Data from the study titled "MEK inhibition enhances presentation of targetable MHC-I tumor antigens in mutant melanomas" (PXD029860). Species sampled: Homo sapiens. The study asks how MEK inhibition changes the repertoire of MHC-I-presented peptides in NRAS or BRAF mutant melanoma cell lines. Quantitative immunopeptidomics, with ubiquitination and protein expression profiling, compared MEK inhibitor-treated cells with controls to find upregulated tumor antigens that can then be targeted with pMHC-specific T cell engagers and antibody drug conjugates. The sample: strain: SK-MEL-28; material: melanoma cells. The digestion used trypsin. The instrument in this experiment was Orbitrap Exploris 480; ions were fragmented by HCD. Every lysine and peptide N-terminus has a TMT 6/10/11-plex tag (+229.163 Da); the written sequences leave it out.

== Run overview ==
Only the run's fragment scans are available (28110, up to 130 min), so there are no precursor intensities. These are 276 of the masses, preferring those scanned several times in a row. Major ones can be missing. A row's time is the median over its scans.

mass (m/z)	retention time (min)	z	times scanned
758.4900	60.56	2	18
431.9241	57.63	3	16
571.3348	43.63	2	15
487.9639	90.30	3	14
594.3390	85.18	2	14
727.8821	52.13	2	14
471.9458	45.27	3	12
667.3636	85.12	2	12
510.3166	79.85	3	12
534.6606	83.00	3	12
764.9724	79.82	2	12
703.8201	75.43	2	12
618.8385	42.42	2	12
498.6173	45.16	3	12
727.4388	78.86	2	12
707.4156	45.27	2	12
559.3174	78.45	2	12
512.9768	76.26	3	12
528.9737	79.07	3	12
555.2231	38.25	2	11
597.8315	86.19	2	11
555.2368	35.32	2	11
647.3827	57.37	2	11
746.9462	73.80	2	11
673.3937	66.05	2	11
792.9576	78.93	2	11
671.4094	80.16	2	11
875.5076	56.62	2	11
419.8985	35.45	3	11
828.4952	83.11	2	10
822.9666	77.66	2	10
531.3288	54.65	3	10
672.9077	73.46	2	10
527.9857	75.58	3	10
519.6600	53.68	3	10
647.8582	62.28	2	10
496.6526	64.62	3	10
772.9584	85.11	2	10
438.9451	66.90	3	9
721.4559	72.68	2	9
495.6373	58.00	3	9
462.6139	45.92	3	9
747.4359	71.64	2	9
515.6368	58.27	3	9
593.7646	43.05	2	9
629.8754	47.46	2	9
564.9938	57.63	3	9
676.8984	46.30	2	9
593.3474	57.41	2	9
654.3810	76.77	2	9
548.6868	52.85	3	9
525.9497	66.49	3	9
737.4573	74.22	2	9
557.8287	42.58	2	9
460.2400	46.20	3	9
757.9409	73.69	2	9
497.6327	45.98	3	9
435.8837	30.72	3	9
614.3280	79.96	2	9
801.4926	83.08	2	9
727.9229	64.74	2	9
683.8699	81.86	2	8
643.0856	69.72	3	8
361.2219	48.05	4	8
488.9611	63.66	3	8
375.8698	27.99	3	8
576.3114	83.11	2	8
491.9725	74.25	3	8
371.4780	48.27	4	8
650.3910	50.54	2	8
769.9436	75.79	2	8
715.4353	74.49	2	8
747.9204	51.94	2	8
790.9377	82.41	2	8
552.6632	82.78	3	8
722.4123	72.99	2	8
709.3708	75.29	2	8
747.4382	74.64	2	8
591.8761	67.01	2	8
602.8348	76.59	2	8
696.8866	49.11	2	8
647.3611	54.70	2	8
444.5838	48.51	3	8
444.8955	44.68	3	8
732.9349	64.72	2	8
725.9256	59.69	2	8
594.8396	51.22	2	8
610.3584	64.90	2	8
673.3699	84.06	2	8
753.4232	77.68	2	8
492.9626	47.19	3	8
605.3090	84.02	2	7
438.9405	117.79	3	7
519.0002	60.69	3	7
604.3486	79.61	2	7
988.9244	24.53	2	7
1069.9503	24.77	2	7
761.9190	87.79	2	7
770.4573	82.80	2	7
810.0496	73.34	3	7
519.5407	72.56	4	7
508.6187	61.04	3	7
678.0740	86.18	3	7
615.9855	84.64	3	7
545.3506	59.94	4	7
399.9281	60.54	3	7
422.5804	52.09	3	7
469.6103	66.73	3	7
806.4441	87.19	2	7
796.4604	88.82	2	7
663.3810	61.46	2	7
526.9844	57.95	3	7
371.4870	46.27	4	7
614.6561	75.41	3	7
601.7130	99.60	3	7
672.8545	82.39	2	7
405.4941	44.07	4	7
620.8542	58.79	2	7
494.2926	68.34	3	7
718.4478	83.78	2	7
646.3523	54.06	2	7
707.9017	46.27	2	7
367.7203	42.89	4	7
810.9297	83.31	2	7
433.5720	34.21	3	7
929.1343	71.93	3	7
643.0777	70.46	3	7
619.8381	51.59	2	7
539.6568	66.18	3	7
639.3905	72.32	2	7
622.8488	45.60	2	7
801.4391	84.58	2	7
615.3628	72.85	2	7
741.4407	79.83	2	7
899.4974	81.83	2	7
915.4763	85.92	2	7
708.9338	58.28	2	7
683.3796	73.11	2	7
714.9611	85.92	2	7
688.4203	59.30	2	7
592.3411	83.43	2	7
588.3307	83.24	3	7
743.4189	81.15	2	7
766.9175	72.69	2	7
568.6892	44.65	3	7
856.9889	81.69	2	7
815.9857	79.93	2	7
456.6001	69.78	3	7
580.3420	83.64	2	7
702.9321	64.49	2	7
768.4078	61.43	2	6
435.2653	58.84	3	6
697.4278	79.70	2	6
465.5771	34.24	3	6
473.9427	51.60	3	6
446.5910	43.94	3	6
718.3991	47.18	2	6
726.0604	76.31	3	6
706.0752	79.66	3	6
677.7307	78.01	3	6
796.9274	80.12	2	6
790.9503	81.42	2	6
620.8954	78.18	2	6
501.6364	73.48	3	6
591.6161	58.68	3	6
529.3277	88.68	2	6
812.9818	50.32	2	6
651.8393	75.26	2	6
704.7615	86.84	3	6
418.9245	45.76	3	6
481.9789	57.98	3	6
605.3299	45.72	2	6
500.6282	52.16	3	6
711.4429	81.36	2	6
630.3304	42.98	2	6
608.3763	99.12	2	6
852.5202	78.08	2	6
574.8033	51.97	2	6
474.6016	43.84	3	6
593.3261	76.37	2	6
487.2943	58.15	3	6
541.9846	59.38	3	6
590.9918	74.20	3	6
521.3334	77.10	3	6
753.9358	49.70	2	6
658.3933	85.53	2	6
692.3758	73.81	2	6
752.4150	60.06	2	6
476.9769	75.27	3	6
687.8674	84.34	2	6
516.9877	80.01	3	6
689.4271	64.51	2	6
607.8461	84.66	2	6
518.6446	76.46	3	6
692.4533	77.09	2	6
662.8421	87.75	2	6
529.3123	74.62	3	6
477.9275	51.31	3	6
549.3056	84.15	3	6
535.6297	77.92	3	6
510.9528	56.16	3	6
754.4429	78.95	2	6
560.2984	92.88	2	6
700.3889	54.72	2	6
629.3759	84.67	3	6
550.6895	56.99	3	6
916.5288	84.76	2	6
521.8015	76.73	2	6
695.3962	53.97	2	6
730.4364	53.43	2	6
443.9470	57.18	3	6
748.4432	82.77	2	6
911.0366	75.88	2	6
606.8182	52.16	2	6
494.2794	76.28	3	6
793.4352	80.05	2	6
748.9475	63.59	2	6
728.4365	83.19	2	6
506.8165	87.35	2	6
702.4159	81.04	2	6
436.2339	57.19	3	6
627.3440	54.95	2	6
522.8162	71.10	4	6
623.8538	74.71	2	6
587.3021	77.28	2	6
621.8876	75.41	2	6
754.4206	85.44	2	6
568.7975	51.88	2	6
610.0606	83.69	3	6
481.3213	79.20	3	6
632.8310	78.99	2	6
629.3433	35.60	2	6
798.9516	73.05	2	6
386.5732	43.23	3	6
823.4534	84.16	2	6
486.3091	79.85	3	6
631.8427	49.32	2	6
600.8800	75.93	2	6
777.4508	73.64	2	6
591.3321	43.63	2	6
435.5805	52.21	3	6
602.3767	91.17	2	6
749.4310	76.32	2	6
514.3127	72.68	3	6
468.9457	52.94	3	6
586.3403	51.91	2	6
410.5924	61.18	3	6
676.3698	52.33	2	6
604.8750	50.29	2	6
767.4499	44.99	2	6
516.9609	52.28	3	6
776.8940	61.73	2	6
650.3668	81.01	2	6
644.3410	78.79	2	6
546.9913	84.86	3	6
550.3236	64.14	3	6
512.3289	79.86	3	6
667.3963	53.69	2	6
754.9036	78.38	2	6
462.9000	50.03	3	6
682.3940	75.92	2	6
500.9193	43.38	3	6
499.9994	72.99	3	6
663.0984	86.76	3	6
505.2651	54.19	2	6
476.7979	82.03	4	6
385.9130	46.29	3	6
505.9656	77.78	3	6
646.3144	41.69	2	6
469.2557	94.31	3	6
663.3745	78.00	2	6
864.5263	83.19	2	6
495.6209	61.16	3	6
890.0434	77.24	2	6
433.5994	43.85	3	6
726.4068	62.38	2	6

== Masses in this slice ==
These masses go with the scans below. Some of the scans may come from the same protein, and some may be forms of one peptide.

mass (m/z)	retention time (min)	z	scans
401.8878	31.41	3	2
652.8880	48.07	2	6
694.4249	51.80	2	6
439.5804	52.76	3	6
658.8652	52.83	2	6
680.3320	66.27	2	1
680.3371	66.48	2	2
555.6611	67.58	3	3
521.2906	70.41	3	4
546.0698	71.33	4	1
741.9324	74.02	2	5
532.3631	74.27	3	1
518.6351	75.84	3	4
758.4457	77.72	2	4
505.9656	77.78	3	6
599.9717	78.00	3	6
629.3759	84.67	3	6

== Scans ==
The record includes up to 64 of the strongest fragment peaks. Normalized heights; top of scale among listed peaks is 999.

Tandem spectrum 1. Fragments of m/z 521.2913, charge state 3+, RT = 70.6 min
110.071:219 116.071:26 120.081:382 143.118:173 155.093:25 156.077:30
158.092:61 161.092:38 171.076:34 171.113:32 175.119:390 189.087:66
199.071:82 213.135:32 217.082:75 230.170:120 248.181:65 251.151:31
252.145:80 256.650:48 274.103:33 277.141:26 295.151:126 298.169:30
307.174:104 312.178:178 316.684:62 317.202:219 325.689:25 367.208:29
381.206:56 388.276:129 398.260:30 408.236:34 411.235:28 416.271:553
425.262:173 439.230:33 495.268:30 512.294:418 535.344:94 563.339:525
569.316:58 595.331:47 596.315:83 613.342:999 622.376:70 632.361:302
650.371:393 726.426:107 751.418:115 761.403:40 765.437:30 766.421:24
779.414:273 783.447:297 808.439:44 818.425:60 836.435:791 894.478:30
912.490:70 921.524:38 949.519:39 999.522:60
Assigned peaks: y1 (175.119); y2 (312.178); y3 (425.262); y3++ (213.135); y4 (512.294); y4++ (256.650); y5 (613.342); y5++ (307.174); y6 (726.426); y7 (783.447); y8 (912.490); y9 (999.522); b1 (317.202); b2 (416.271); b3 (563.339); b4 (650.371); b5 (779.414); b6 (836.435); b7 (949.519); y1-NH3 (158.092); y2-NH3 (295.151); y3-NH3 (408.236); y4-NH3 (495.268); y5-H2O (595.331); y5-NH3 (596.315); y5-H2O++ (298.169); y7-H2O (765.437); y7-NH3 (766.421); y8-H2O (894.478); b2-H2O (398.260); b4-H2O (632.361); b5-H2O (761.403); b6-H2O (818.425); a2 (388.276); a3 (535.344); a4 (622.376); a5 (751.418); a6 (808.439); a7 (921.524); internal-GI-CO (143.118); internal-TS-CO (161.092); internal-TS-H2O (171.076); internal-GI (171.113); internal-TS (189.087); internal-SE-H2O (199.071); internal-SE (217.082); internal-LH (251.151); internal-SEG (274.103); internal-TSLH (439.230); immonium H (110.071); immonium F (120.081); intact tag (230.170)
Shortlist:
  SVFSEGITSLHR: 99%
Protein: Formin-1 (FMN1, Q68DA7)

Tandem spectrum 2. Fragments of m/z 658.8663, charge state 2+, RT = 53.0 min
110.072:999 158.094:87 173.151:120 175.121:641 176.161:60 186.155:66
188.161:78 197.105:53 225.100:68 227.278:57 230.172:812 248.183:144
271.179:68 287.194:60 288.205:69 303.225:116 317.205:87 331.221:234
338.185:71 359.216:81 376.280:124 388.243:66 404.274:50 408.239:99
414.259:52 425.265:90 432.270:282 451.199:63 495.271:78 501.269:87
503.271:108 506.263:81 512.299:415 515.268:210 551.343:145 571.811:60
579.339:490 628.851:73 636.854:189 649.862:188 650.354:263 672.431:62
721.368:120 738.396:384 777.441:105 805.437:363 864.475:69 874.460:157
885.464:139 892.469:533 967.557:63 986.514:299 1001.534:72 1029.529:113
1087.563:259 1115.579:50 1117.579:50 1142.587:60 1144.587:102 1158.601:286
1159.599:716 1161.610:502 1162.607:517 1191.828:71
Assigned peaks: y1 (175.121); y2 (288.205); y3 (425.265); y4 (512.299); y6 (738.396); y7 (885.464); y8 (986.514); b1 (331.221); b2 (432.270); b3 (579.339); b5 (805.437); b6 (892.469); b7 (1029.529); b7++ (515.268); b8++ (571.811); y1-NH3 (158.094); y2-NH3 (271.179); y3-NH3 (408.239); y4-NH3 (495.271); y6-NH3 (721.368); b2-H2O (414.259); b6-H2O (874.460); b7-H2O++ (506.263); a1 (303.225); a2 (404.274); a3 (551.343); a5 (777.441); a6 (864.475); a7 (1001.534); precursor-H2O++ (649.862); precursor-NH3++ (650.354); internal-SH-CO (197.105); internal-SH (225.100); internal-SHL (338.185); internal-PESH (451.199); immonium H (110.072); intact tag (230.172)
Shortlist:
  TTFPESHLR: 99%
Protein: Gamma-interferon-inducible protein 16 (IFI16, Q16666)

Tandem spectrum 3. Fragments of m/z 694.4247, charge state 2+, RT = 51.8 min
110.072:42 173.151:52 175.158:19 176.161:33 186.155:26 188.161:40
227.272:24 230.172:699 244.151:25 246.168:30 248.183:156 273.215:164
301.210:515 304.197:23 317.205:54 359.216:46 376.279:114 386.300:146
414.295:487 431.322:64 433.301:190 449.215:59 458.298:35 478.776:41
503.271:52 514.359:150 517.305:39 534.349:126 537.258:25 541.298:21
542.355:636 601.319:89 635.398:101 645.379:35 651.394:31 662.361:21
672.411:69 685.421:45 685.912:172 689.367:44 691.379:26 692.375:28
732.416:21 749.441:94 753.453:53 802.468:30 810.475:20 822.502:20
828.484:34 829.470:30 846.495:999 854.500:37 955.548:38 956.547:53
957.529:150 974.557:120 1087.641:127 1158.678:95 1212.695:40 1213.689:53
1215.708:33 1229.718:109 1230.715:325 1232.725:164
Assigned peaks: y1 (376.279); y2 (433.301); y3 (534.349); y4 (635.398); y5 (749.441); y6 (846.495); y7 (974.557); y8 (1087.641); b1 (301.210); b2 (414.295); b3 (542.355); b5 (753.453); b6 (854.500); b7 (955.548); y5-NH3 (732.416); y6-H2O (828.484); y6-NH3 (829.470); y7-H2O (956.547); y7-NH3 (957.529); y7-H2O++ (478.776); a1 (273.215); a2 (386.300); a3 (514.359); precursor-H2O++ (685.421); precursor-NH3++ (685.912); intact tag (230.172)
Shortlist:
  AIQPNTTGK: 99%
Protein: Moesin (MSN, P26038) (or a close relative)

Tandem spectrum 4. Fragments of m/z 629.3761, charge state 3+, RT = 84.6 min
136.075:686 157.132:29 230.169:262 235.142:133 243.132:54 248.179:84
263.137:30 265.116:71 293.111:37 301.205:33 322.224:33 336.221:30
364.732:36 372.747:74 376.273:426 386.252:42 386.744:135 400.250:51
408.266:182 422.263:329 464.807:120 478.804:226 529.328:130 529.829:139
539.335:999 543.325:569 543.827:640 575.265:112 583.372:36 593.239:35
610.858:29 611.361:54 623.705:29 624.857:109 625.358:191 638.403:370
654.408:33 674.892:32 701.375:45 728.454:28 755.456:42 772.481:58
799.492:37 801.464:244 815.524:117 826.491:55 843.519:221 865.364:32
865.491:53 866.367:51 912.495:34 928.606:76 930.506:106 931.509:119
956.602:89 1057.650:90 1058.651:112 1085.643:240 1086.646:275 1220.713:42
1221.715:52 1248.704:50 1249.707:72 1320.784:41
Assigned peaks: y1 (376.273); y2 (539.335); y3 (638.403); y4 (801.464); y5 (930.506); b4++ (336.221); b5 (772.481); b5++ (386.744); b6 (843.519); b6++ (422.263); b7 (956.602); b7++ (478.804); b8 (1085.643); b8++ (543.325); b9 (1248.704); b9++ (624.857); y5-H2O (912.495); b3-NH3 (583.372); b4-NH3 (654.408); b5-NH3 (755.456); b6-NH3 (826.491); a6 (815.524); a7 (928.606); a8 (1057.650); a9 (1220.713); internal-YV-CO (235.142); internal-LE (243.132); internal-YV (263.137); internal-EY-CO (265.116); internal-EY (293.111); immonium Y (136.075); intact tag (230.169); b8++ iso1 (543.827); y5 iso1 (931.509); a8 iso1 (1058.651); b8 iso1 (1086.646); a9 iso1 (1221.715); b9 iso1 (1249.707)
Shortlist:
  RTIATALEYVYK: 99%
Protein: Biogenesis of lysosome-related organelles complex 1 subunit 1 (BLOC1S1, P78537)

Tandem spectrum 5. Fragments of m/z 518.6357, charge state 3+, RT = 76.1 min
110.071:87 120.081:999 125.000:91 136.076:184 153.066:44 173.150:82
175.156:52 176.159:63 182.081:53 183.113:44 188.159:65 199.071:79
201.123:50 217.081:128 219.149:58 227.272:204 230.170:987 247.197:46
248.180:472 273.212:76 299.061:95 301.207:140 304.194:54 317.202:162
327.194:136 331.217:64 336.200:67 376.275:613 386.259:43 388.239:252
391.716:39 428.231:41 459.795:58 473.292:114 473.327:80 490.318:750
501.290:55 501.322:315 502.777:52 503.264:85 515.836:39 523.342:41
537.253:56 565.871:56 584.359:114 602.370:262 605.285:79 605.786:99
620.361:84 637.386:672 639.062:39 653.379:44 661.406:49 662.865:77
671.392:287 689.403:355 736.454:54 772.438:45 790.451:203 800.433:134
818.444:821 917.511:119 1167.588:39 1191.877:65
Assigned peaks: y1 (376.275); y2 (490.318); y3 (637.386); y4 (736.454); b1 (301.207); b2 (388.239); b3 (501.322); b4 (602.370); b5 (689.403); b6 (818.444); b7 (917.511); y2-NH3 (473.292); y3-NH3 (620.361); b4-H2O (584.359); b5-H2O (671.392); b6-H2O (800.433); a1 (273.212); a3 (473.327); a5 (661.406); a6 (790.451); internal-SI-H2O (183.113); internal-SE-H2O (199.071); internal-SI (201.123); internal-SE (217.081); immonium F (120.081); intact tag (230.170)
Shortlist:
  ASITSEVFNK: 99%
Protein: FACT complex subunit SPT16 (SUPT16H, Q9Y5B9)

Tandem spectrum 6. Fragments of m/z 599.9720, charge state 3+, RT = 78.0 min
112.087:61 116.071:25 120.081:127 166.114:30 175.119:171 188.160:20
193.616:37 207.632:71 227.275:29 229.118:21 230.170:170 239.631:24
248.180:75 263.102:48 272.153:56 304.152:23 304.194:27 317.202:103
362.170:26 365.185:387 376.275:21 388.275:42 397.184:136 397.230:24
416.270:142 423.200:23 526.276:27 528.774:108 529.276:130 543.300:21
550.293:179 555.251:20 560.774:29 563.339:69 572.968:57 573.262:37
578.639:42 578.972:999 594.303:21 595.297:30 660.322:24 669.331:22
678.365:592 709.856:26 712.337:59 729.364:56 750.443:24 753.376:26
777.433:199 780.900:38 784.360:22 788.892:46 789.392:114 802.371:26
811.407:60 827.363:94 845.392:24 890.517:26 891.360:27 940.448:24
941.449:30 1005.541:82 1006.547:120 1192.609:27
Assigned peaks: y1 (175.119); y2++ (166.114); y3++ (239.631); y4++ (304.152); y6++ (397.184); y9++ (560.774); b1 (317.202); b2 (416.270); b3 (563.339); b4 (678.365); b5 (777.433); b6 (890.517); b7 (1005.541); y3-CH4SO++ (207.632); y4-CH4SO (543.300); y4-CH4SO++ (272.153); y6-CH4SO (729.364); y6-CH4SO++ (365.185); y7-NH3 (891.360); y9-CH4SO++ (528.774); a2 (388.275); precursor-CH4SO+++ (578.639); internal-VFD (362.170); immonium R-NH3 (112.087); immonium F (120.081); intact tag (230.170); y9-CH4SO++ iso1 (529.276)
Shortlist:
  SVFDVLDGEEM[Oxidation]RR: 99%
Protein: Cap-specific mRNA (nucleoside-2'-O-)-methyltransferase 1 (CMTR1, Q8N1G2)

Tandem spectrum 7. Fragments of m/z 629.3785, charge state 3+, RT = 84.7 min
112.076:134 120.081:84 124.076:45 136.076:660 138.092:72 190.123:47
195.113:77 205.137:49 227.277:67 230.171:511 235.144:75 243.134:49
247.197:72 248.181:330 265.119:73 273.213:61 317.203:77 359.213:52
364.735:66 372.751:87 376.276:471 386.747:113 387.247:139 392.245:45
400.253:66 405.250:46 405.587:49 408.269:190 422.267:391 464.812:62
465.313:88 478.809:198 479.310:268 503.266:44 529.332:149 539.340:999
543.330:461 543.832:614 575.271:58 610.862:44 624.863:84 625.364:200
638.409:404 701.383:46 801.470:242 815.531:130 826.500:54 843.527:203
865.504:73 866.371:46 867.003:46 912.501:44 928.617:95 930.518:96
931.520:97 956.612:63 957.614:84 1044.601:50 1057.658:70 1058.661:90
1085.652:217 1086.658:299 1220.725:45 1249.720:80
Same precursor as scan 4 and at about the same time. Recurring here: that scan's b8, b8++, b9++, y1, y2, y3, y4 and y5.
Assigned peaks: y1 (376.276); y2 (539.340); y3 (638.409); y4 (801.470); y5 (930.518); b5++ (386.747); b6 (843.527); b6++ (422.267); b7 (956.612); b7++ (478.809); b8 (1085.652); b8++ (543.330); b9++ (624.863); y5-H2O (912.501); b6-NH3 (826.500); a6 (815.531); a7 (928.617); a8 (1057.658); internal-LE (243.134); immonium Y (136.076); intact tag (230.171); b8++ iso1 (543.832); y5 iso1 (931.520); a8 iso1 (1058.661)
Shortlist:
  RTIATALEYVYK: 99%
Protein: Biogenesis of lysosome-related organelles complex 1 subunit 1 (BLOC1S1, P78537)

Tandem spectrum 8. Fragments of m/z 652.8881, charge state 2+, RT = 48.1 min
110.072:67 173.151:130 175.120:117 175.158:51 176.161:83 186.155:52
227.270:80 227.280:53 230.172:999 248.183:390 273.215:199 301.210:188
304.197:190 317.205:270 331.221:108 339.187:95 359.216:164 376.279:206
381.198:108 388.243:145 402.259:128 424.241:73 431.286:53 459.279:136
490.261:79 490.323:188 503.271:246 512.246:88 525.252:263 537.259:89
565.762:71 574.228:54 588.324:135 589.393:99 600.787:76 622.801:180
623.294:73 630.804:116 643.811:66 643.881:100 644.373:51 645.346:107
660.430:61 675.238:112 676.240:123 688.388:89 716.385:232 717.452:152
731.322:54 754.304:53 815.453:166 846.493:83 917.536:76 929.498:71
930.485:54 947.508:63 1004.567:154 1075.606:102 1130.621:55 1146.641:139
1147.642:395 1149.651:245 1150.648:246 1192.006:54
Assigned peaks: y1 (376.279); y2 (490.323); y3 (589.393); y4 (660.430); y5 (717.452); y6 (846.493); y7 (917.536); y8 (1004.567); b1 (301.210); b2 (388.243); b3 (459.279); b4 (588.324); b5 (645.346); b6 (716.385); b7 (815.453); b8 (929.498); a1 (273.215); a3 (431.286); a6 (688.388); precursor-H2O++ (643.881); precursor-NH3++ (644.373); intact tag (230.172)
Shortlist:
  ASAEGAVNK: 99%
Protein: Formin-1 (FMN1, Q68DA7)

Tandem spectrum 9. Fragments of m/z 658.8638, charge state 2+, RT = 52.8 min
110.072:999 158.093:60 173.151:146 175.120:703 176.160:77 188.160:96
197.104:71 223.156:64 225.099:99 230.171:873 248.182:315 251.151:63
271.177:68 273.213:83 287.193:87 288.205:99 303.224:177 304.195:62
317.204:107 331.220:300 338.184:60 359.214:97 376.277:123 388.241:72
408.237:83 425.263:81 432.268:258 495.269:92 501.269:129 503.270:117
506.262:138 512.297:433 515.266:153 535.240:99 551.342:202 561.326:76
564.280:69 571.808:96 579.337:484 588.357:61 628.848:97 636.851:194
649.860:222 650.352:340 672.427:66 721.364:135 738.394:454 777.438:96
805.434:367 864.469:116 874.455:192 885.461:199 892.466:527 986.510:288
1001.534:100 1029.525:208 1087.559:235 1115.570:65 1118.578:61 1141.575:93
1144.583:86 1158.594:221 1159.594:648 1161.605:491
The same precursor as scan 2 and at about the same time. Shared peaks include that scan's b8++, y1, y2, y3, y4, y6, y7 and y8.
Assigned peaks: y1 (175.120); y2 (288.205); y3 (425.263); y4 (512.297); y6 (738.394); y7 (885.461); y8 (986.510); b1 (331.220); b2 (432.268); b3 (579.337); b5 (805.434); b6 (892.466); b7 (1029.525); b7++ (515.266); b8++ (571.808); y1-NH3 (158.093); y2-NH3 (271.177); y3-NH3 (408.237); y4-NH3 (495.269); y6-NH3 (721.364); b3-H2O (561.326); b6-H2O (874.455); b7-H2O++ (506.262); a1 (303.224); a3 (551.342); a5 (777.438); a6 (864.469); a7 (1001.534); precursor-H2O++ (649.860); precursor-NH3++ (650.352); internal-SH-CO (197.104); internal-HL-CO (223.156); internal-SH (225.099); internal-HL (251.151); internal-SHL (338.184); internal-PESHL (564.280); immonium H (110.072); intact tag (230.171)
Shortlist:
  TTFPESHLR: 99%
Protein: Gamma-interferon-inducible protein 16 (IFI16, Q16666)

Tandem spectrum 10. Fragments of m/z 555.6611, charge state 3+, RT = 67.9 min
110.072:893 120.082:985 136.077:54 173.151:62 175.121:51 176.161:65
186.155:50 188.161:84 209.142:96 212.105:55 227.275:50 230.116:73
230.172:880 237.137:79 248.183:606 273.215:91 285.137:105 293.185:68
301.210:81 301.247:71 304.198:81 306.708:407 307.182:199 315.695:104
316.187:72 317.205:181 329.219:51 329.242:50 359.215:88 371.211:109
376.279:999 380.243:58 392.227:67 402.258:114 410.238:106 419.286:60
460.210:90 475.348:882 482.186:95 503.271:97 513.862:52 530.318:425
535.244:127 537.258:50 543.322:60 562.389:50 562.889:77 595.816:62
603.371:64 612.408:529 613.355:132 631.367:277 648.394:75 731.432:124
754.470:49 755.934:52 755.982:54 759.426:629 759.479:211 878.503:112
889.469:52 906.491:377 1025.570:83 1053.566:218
Assigned peaks: y1 (376.279); y2 (475.348); y3 (612.408); y3++ (306.708); y4 (759.479); y4++ (380.243); b1 (301.210); b2 (402.258); b3 (530.318); b4 (631.367); b5 (759.426); b6 (906.491); b7 (1053.566); b8++ (595.816); b4-H2O (613.355); b6-NH3 (889.469); a1 (273.215); a4 (603.371); a5 (731.432); a6 (878.503); a7 (1025.570); internal-HV-CO (209.142); internal-TQ-H2O (212.105); internal-TQ (230.116); internal-HV (237.137); internal-FH (285.137); immonium H (110.072); immonium F (120.082); intact tag (230.172)
Shortlist:
  ATQTQFFHVK: 99%
Protein: Gamma-interferon-inducible protein 16 (IFI16, Q16666) (or a close relative)

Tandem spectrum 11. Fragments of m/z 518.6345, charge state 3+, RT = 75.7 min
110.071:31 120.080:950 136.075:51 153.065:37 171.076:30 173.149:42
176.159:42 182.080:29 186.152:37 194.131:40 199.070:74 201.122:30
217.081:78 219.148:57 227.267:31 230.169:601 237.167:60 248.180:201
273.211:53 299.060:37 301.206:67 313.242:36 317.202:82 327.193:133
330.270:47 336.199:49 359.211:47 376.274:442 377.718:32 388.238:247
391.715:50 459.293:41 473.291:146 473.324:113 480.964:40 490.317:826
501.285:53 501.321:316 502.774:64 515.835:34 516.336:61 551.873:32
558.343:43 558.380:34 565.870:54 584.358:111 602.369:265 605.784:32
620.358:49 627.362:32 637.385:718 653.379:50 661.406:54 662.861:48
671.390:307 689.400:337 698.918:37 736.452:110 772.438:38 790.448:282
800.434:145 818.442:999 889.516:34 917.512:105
The same precursor as scan 5 and at about the same time. The peaks in common include scan 5's b4, b5, b6, b7, y1, y2, y3 and y4.
Assigned peaks: y1 (376.274); y2 (490.317); y3 (637.385); y4 (736.452); b1 (301.206); b2 (388.238); b3 (501.321); b4 (602.369); b5 (689.400); b6 (818.442); b7 (917.512); y2-NH3 (473.291); y3-NH3 (620.358); b4-H2O (584.358); b5-H2O (671.390); b6-H2O (800.434); a1 (273.211); a3 (473.324); a5 (661.406); a6 (790.448); a7 (889.516); internal-SE-H2O (199.070); internal-SI (201.122); internal-SE (217.081); immonium F (120.080); intact tag (230.169)
Shortlist:
  ASITSEVFNK: 99%
Protein: FACT complex subunit SPT16 (SUPT16H, Q9Y5B9)

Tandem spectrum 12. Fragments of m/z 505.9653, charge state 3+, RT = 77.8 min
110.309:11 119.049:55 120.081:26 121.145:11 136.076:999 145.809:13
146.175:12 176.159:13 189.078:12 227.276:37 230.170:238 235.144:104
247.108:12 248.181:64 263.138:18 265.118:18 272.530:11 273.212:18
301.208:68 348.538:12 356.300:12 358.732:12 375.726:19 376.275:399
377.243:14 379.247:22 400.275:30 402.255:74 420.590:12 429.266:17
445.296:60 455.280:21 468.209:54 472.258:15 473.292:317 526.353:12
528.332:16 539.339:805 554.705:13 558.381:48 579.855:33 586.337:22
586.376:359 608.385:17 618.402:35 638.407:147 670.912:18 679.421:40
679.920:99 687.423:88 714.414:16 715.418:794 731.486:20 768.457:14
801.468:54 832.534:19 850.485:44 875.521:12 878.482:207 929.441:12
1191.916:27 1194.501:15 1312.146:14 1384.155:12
Against scan 4, this peptide measures about 370.23 Da lighter. The peaks in common include that scan's y1, y2, y3 and y4. Shifted by that mass: that scan's b5 to 402.255 (b2 here), b6 to 473.292 (b3 here), b7 to 586.376 (b4 here), b8 to 715.418 (b5 here), b9 to 878.482 (b6 here).
Assigned peaks: y1 (376.275); y2 (539.339); y3 (638.407); y4 (801.468); y6+++ (348.538); b1 (301.208); b2 (402.255); b3 (473.292); b4 (586.376); b5 (715.418); b6 (878.482); b3-H2O (455.280); a1 (273.212); a3 (445.296); a4 (558.381); a5 (687.423); a6 (850.485); internal-YV-CO (235.144); internal-YV (263.138); immonium Y (136.076); intact tag (230.170)
Shortlist:
  ATALEYVYK: 99%
Protein: Biogenesis of lysosome-related organelles complex 1 subunit 1 (BLOC1S1, P78537)

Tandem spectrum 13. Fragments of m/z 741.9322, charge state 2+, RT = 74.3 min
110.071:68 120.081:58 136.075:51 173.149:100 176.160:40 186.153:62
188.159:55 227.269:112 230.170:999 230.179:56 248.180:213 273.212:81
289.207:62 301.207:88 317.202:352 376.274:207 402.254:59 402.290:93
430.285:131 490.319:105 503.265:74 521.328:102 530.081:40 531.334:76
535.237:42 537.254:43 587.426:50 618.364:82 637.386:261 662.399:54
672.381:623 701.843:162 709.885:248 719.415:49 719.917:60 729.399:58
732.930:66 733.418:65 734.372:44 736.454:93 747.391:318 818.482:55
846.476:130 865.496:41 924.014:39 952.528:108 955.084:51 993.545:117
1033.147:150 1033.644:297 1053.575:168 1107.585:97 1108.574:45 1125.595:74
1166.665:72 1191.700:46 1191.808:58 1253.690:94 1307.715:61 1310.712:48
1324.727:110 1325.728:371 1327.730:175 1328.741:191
Against scan 11, the neutral mass is about 71.03 Da lighter. Shared peaks include that scan's y1, y2, y3 and y4. Shifted by that mass: that scan's b2 to 317.202 (b1 here), b3 to 430.285 (b2 here), b4 to 531.334 (b3 here), b5 to 618.364 (b4 here), b7 to 846.476 (b6 here).
Assigned peaks: y1 (376.274); y2 (490.319); y3 (637.386); y4 (736.454); y5 (865.496); y6 (952.528); y7 (1053.575); y8 (1166.665); b1 (317.202); b2 (430.285); b3 (531.334); b4 (618.364); b6 (846.476); b7 (993.545); b8 (1107.585); b5-H2O (729.399); a1 (289.207); a2 (402.290); a6 (818.482); precursor-H2O++ (732.930); precursor-NH3++ (733.418); immonium F (120.081); intact tag (230.170)
Shortlist:
  SITSEVFNK: 99%
Protein: FACT complex subunit SPT16 (SUPT16H, Q9Y5B9)

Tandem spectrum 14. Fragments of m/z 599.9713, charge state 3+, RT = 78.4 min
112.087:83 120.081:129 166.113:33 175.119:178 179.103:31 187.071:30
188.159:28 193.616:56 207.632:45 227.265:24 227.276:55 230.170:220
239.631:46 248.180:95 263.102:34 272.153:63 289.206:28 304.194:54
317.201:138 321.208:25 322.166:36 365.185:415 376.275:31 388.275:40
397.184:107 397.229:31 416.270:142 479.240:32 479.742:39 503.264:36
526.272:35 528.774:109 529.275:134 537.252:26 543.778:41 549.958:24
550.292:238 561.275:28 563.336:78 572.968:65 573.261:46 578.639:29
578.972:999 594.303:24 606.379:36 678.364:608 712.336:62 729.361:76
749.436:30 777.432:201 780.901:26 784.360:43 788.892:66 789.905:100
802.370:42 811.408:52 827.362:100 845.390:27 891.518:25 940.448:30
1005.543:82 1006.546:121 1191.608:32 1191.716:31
The same precursor as scan 6 and at about the same time. Shared peaks include scan 6's b3, b4, b5, b7, y1, y2++, y3++ and y6++.
Assigned peaks: y1 (175.119); y2++ (166.113); y3++ (239.631); y6++ (397.184); b1 (317.201); b2 (416.270); b3 (563.336); b4 (678.364); b5 (777.432); b7 (1005.543); b9 (1191.608); y3-CH4SO++ (207.632); y6-CH4SO (729.361); y6-CH4SO++ (365.185); a1 (289.206); a2 (388.275); a5 (749.436); precursor-CH4SO+++ (578.639); immonium R-NH3 (112.087); immonium F (120.081); intact tag (230.170)
Shortlist:
  SVFDVLDGEEM[Oxidation]RR: 99%
Protein: Cap-specific mRNA (nucleoside-2'-O-)-methyltransferase 1 (CMTR1, Q8N1G2)

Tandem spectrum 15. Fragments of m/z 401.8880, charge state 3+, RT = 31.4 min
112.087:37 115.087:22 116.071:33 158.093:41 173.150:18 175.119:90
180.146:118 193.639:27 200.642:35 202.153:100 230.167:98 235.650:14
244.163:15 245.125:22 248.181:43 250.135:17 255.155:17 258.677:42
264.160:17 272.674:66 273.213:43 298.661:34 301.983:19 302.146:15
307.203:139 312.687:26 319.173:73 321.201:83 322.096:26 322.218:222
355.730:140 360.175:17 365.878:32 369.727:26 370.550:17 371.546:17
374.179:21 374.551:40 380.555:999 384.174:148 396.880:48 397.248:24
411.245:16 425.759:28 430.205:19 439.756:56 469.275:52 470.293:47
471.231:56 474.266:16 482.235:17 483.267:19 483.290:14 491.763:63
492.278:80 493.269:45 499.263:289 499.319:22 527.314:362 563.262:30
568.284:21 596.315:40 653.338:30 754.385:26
Assigned peaks: y1 (175.119); y3 (319.173); y5 (563.262); b1++ (193.639); b2++ (244.163); b3++ (272.674); b4++ (321.201); b5++ (369.727); y1-NH3 (158.093); y2-NH3 (245.125); y3-NH3 (302.146); y5-CH4SO (499.263); y6-CH4SO (596.315); y7-CH4SO (653.338); y8-CH4SO (754.385); b2-NH3 (470.293); b2-NH3++ (235.650); b3-NH3 (527.314); b3-NH3++ (264.160); b4-NH3++ (312.687); precursor-CH4SO+++ (380.555); immonium R-NH3 (112.087)
Shortlist:
  RTGPPM[Oxidation]GSR: 99%
Protein: Eukaryotic translation initiation factor 4H (EIF4H, Q15056)

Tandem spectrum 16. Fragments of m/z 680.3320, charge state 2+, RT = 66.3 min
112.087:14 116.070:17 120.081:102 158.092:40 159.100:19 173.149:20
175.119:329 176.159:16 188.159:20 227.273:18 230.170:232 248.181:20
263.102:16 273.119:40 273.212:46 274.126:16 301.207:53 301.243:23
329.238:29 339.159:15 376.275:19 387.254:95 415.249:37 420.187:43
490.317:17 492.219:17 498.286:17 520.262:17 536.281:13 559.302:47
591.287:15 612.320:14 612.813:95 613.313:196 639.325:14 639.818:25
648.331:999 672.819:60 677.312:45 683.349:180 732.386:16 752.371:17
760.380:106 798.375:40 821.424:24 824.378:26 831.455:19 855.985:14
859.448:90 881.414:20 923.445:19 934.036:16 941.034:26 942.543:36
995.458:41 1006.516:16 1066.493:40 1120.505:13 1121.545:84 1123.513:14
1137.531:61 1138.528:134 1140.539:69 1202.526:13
Assigned peaks: y1 (175.119); y4 (536.281); y5 (683.349); y6 (798.375); b1 (301.207); b2 (415.249); b4 (677.312); b5 (824.378); b6 (923.445); y1-NH3 (158.092); y2-NH3 (273.119); y3-NH3 (420.187); y7-CH4SO (881.414); y8-CH4SO (995.458); b3-CH4SO (498.286); b4-CH4SO (613.313); b5-CH4SO (760.380); b6-CH4SO (859.448); b7-CH4SO (1006.516); b8-CH4SO (1121.545); a1 (273.212); a2 (387.254); precursor-CH4SO++ (648.331); immonium R-NH3 (112.087); immonium F (120.081); intact tag (230.170)
Shortlist:
  ANM[Oxidation]DFVFDR: 99%
Protein: Cap-specific mRNA (nucleoside-2'-O-)-methyltransferase 1 (CMTR1, Q8N1G2)

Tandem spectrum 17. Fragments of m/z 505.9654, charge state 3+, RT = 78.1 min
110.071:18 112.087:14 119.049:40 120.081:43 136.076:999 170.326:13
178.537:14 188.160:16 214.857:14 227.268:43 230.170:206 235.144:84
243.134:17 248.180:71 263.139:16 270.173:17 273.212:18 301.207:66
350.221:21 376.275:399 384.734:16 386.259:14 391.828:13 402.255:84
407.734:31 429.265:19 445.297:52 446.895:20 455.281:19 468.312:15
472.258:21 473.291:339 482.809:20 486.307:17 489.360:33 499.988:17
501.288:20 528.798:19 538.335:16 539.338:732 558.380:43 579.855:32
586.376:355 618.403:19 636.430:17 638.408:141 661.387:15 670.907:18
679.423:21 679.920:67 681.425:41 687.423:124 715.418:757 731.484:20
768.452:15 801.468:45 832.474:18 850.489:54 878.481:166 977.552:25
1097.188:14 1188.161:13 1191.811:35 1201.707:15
Same precursor as scan 12 and at about the same time. The peaks in common include that scan's b3, b4, b5, b6, y1, y2, y3 and y4.
Assigned peaks: y1 (376.275); y2 (539.338); y2++ (270.173); y3 (638.408); y4 (801.468); b1 (301.207); b2 (402.255); b3 (473.291); b4 (586.376); b5 (715.418); b6 (878.481); b7 (977.552); b3-H2O (455.281); a1 (273.212); a3 (445.297); a4 (558.380); a5 (687.423); a6 (850.489); internal-YV-CO (235.144); internal-LE (243.134); internal-YV (263.139); immonium Y (136.076); intact tag (230.170)
Shortlist:
  ATALEYVYK: 99%
Protein: Biogenesis of lysosome-related organelles complex 1 subunit 1 (BLOC1S1, P78537)

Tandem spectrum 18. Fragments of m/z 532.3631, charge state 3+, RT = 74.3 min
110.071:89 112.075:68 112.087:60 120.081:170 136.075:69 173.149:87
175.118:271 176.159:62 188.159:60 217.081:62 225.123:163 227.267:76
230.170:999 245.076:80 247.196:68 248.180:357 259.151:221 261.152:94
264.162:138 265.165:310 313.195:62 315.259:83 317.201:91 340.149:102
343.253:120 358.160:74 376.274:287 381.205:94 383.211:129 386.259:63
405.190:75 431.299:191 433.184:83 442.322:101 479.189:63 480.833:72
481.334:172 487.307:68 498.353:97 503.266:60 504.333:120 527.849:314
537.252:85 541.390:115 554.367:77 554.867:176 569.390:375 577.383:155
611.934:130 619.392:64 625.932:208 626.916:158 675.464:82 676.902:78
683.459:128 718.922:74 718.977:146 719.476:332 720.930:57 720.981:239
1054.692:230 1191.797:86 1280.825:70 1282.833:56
Assigned peaks: y1 (175.118); y8 (1054.692); y8++ (527.849); y9++ (577.383); y10++ (626.916); b1 (343.253); b2 (442.322); b3 (541.390); b5++ (498.353); b7++ (569.390); b8++ (625.932); b9++ (675.464); a1 (315.259); immonium R-NH3 (112.087); intact tag (230.170)
Shortlist:
  IVVPKAAIVAR: 99%
Protein: Thioredoxin-interacting protein (TXNIP, Q9H3M7)

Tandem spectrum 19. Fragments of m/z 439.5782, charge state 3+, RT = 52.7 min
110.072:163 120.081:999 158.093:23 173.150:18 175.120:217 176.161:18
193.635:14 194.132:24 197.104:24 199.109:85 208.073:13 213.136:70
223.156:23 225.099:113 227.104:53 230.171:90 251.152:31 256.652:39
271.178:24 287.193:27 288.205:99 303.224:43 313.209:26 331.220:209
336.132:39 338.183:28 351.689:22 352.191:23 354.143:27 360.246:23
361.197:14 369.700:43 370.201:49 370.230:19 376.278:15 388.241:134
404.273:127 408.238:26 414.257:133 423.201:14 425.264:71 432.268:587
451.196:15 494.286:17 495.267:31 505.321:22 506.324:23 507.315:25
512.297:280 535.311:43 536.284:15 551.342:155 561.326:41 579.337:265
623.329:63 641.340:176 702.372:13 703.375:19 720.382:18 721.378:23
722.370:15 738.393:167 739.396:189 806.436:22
The same neutral mass as scan 9, at another charge and at about the same time. Recurring here: that scan's b1, b2, b3, y1, y2, y3, y4 and y6.
Assigned peaks: y1 (175.120); y2 (288.205); y3 (425.264); y3++ (213.136); y4 (512.297); y4++ (256.652); y5 (641.340); y6 (738.393); y6++ (369.700); b1 (331.220); b2 (432.268); b3 (579.337); y1-NH3 (158.093); y2-NH3 (271.178); y3-NH3 (408.238); y4-H2O (494.286); y4-NH3 (495.267); y5-H2O (623.329); y6-H2O (720.382); b2-H2O (414.257); b3-H2O (561.326); a1 (303.224); a2 (404.273); a3 (551.342); internal-SH-CO (197.104); internal-PE-CO (199.109); internal-HL-CO (223.156); internal-SH (225.099); internal-PE (227.104); internal-HL (251.152); internal-ESH-H2O (336.132); internal-SHL (338.183); internal-ESH (354.143); internal-PESH (451.196); immonium H (110.072); immonium F (120.081); intact tag (230.171)
Shortlist:
  TTFPESHLR: 99%
Protein: Gamma-interferon-inducible protein 16 (IFI16, Q16666)

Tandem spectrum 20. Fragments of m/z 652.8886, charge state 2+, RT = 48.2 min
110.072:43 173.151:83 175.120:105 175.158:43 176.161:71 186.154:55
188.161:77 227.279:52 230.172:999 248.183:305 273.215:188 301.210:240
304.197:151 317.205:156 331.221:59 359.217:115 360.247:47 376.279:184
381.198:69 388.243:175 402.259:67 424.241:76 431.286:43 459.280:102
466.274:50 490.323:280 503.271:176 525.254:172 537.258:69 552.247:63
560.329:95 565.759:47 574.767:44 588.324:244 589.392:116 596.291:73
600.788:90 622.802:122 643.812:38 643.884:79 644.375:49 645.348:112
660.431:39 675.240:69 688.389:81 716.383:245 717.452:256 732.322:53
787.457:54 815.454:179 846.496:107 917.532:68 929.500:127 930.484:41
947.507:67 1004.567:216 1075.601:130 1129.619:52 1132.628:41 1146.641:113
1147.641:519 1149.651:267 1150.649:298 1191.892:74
The same precursor as scan 8 and at about the same time. The peaks in common include scan 8's y1, y2, y3, y4, y5, y6, y7 and y8.
Assigned peaks: y1 (376.279); y2 (490.323); y3 (589.392); y4 (660.431); y5 (717.452); y6 (846.496); y7 (917.532); y8 (1004.567); b1 (301.210); b2 (388.243); b3 (459.280); b4 (588.324); b5 (645.348); b6 (716.383); b7 (815.454); b8 (929.500); a1 (273.215); a2 (360.247); a3 (431.286); a4 (560.329); a6 (688.389); a7 (787.457); precursor-H2O++ (643.884); precursor-NH3++ (644.375); intact tag (230.172)
Shortlist:
  ASAEGAVNK: 99%
Protein: Formin-1 (FMN1, Q68DA7)

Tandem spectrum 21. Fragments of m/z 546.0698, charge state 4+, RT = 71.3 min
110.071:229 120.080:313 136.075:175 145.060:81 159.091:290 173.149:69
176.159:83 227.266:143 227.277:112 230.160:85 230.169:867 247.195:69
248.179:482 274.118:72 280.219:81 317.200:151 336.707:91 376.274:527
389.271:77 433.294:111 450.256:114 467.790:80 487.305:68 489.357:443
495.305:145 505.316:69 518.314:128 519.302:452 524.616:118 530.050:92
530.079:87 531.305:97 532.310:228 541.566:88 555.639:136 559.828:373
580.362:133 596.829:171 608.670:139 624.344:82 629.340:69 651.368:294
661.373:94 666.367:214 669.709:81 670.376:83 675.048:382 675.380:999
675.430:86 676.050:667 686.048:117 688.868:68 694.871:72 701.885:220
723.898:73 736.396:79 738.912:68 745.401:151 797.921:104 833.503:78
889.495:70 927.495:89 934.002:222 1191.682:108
Assigned peaks: y1 (376.274); y2 (489.357); y3 (675.430); y5 (833.503); y6++ (495.305); y7++ (559.828); y8++ (624.344); y9++ (688.868); y11++ (797.921); b4++ (467.790); b5++ (532.310); b6++ (596.829); b7+++ (450.256); b7-NH3++ (666.367); b8-NH3++ (701.885); b9-NH3++ (745.401); precursor-H2O++++ (541.566); immonium F (120.080); immonium W (159.091); intact tag (230.169)
Shortlist:
  KAFEEERASWLK: 98%
Protein: Afadin- and alpha-actinin-binding protein (SSX2IP, Q9Y2D8)

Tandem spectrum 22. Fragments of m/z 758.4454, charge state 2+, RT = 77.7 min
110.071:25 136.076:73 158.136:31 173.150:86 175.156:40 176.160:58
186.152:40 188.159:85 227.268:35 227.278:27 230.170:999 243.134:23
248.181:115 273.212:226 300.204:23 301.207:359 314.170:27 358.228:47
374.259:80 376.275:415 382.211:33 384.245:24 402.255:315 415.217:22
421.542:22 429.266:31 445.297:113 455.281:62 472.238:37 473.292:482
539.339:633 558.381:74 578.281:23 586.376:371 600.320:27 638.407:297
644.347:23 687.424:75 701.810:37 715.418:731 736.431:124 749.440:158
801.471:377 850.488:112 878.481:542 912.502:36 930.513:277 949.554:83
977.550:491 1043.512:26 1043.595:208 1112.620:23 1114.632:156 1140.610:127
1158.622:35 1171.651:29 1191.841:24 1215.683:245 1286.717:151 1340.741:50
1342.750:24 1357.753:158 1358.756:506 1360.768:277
The same neutral mass as scan 17, in a different charge state and at about the same time. The peaks in common include scan 17's b4, b5, b6, b7, y1, y2, y3 and y4.
Assigned peaks: y1 (376.275); y2 (539.339); y3 (638.407); y4 (801.471); y5 (930.513); y6 (1043.595); y7 (1114.632); y8 (1215.683); b1 (301.207); b2 (402.255); b3 (473.292); b4 (586.376); b5 (715.418); b6 (878.481); b7 (977.550); b8 (1140.610); y5-H2O (912.502); b2-H2O (384.245); b3-H2O (455.281); a1 (273.212); a2 (374.259); a3 (445.297); a4 (558.381); a5 (687.424); a6 (850.488); a7 (949.554); a8 (1112.620); precursor-H2O++ (749.440); internal-LE (243.134); internal-ALE (314.170); internal-TALE (415.217); immonium Y (136.076); intact tag (230.170)
Shortlist:
  ATALEYVYK: 99%
Protein: Biogenesis of lysosome-related organelles complex 1 subunit 1 (BLOC1S1, P78537)

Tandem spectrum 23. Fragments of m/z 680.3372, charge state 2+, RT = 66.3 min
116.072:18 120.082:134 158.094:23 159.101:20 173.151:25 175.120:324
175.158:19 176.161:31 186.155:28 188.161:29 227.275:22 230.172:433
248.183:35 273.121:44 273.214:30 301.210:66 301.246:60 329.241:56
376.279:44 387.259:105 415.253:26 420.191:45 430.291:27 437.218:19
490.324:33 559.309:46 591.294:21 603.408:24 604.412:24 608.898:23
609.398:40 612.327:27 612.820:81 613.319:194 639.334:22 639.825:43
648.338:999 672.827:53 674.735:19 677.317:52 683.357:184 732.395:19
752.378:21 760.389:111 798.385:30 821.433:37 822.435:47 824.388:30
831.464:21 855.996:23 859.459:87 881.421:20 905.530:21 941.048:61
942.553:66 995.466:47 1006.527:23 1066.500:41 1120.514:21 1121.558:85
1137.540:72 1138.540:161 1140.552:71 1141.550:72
The same precursor as scan 16 and at about the same time. Recurring here: scan 16's b1, b2, b4, b5, y1, y5 and y6.
Assigned peaks: y1 (175.120); y3 (437.218); y5 (683.357); y6 (798.385); b1 (301.210); b2 (415.253); b4 (677.317); b5 (824.388); y1-NH3 (158.094); y2-NH3 (273.121); y3-NH3 (420.191); y7-CH4SO (881.421); y8-CH4SO (995.466); b4-CH4SO (613.319); b5-CH4SO (760.389); b6-CH4SO (859.459); b7-CH4SO (1006.527); b8-CH4SO (1121.558); a1 (273.214); a2 (387.259); precursor-CH4SO++ (648.338); immonium F (120.082); intact tag (230.172)
Shortlist:
  ANM[Oxidation]DFVFDR: 99%
Protein: Cap-specific mRNA (nucleoside-2'-O-)-methyltransferase 1 (CMTR1, Q8N1G2)

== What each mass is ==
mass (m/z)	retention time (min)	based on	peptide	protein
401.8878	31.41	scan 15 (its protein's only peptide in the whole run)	RTGPPM[Oxidation]GSR	EIF4H (rests on one peptide)
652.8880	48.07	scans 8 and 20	ASAEGAVNK	FMN1
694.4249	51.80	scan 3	AIQPNTTGK	MSN (or a close relative)
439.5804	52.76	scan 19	TTFPESHLR	IFI16
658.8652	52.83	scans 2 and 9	TTFPESHLR	IFI16
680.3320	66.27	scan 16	ANM[Oxidation]DFVFDR	CMTR1
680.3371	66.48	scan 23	ANM[Oxidation]DFVFDR	CMTR1
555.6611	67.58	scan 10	ATQTQFFHVK	IFI16 (or a close relative)
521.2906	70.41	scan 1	SVFSEGITSLHR	FMN1
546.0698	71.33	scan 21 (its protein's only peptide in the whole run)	KAFEEERASWLK	SSX2IP (rests on one peptide)
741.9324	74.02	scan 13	SITSEVFNK	SUPT16H
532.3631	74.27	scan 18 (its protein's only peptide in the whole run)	IVVPKAAIVAR	TXNIP (rests on one peptide)
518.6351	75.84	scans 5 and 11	ASITSEVFNK	SUPT16H
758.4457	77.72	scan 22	ATALEYVYK	BLOC1S1
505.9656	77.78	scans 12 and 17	ATALEYVYK	BLOC1S1
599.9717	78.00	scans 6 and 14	SVFDVLDGEEM[Oxidation]RR	CMTR1
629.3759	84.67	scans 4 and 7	RTIATALEYVYK	BLOC1S1

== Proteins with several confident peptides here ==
- Scans 1, 8 and 20: 2 peptides of Formin-1 (FMN1, Q68DA7). These scans cover residues 411-419 and 1148-1159 of its 1419 residues.
- Scans 2, 9, 10 and 19: 2 peptides of Gamma-interferon-inducible protein 16 (IFI16, Q16666). These scans cover residues 234-243 and 419-427 of its 785 residues. 1 of the peptides could also come from a close relative.
- Scans 4, 7, 12, 17 and 22: 2 peptides of Biogenesis of lysosome-related organelles complex 1 subunit 1 (BLOC1S1, P78537). These scans cover residues 134-145 of its 153 residues.
- Scans 5, 11 and 13: 2 peptides of FACT complex subunit SPT16 (SUPT16H, Q9Y5B9). These scans cover residues 187-196 of its 1047 residues.
- Scans 6, 14, 16 and 23: 2 peptides of Cap-specific mRNA (nucleoside-2'-O-)-methyltransferase 1 (CMTR1, Q8N1G2). These scans cover residues 204-216 and 241-249 of its 835 residues.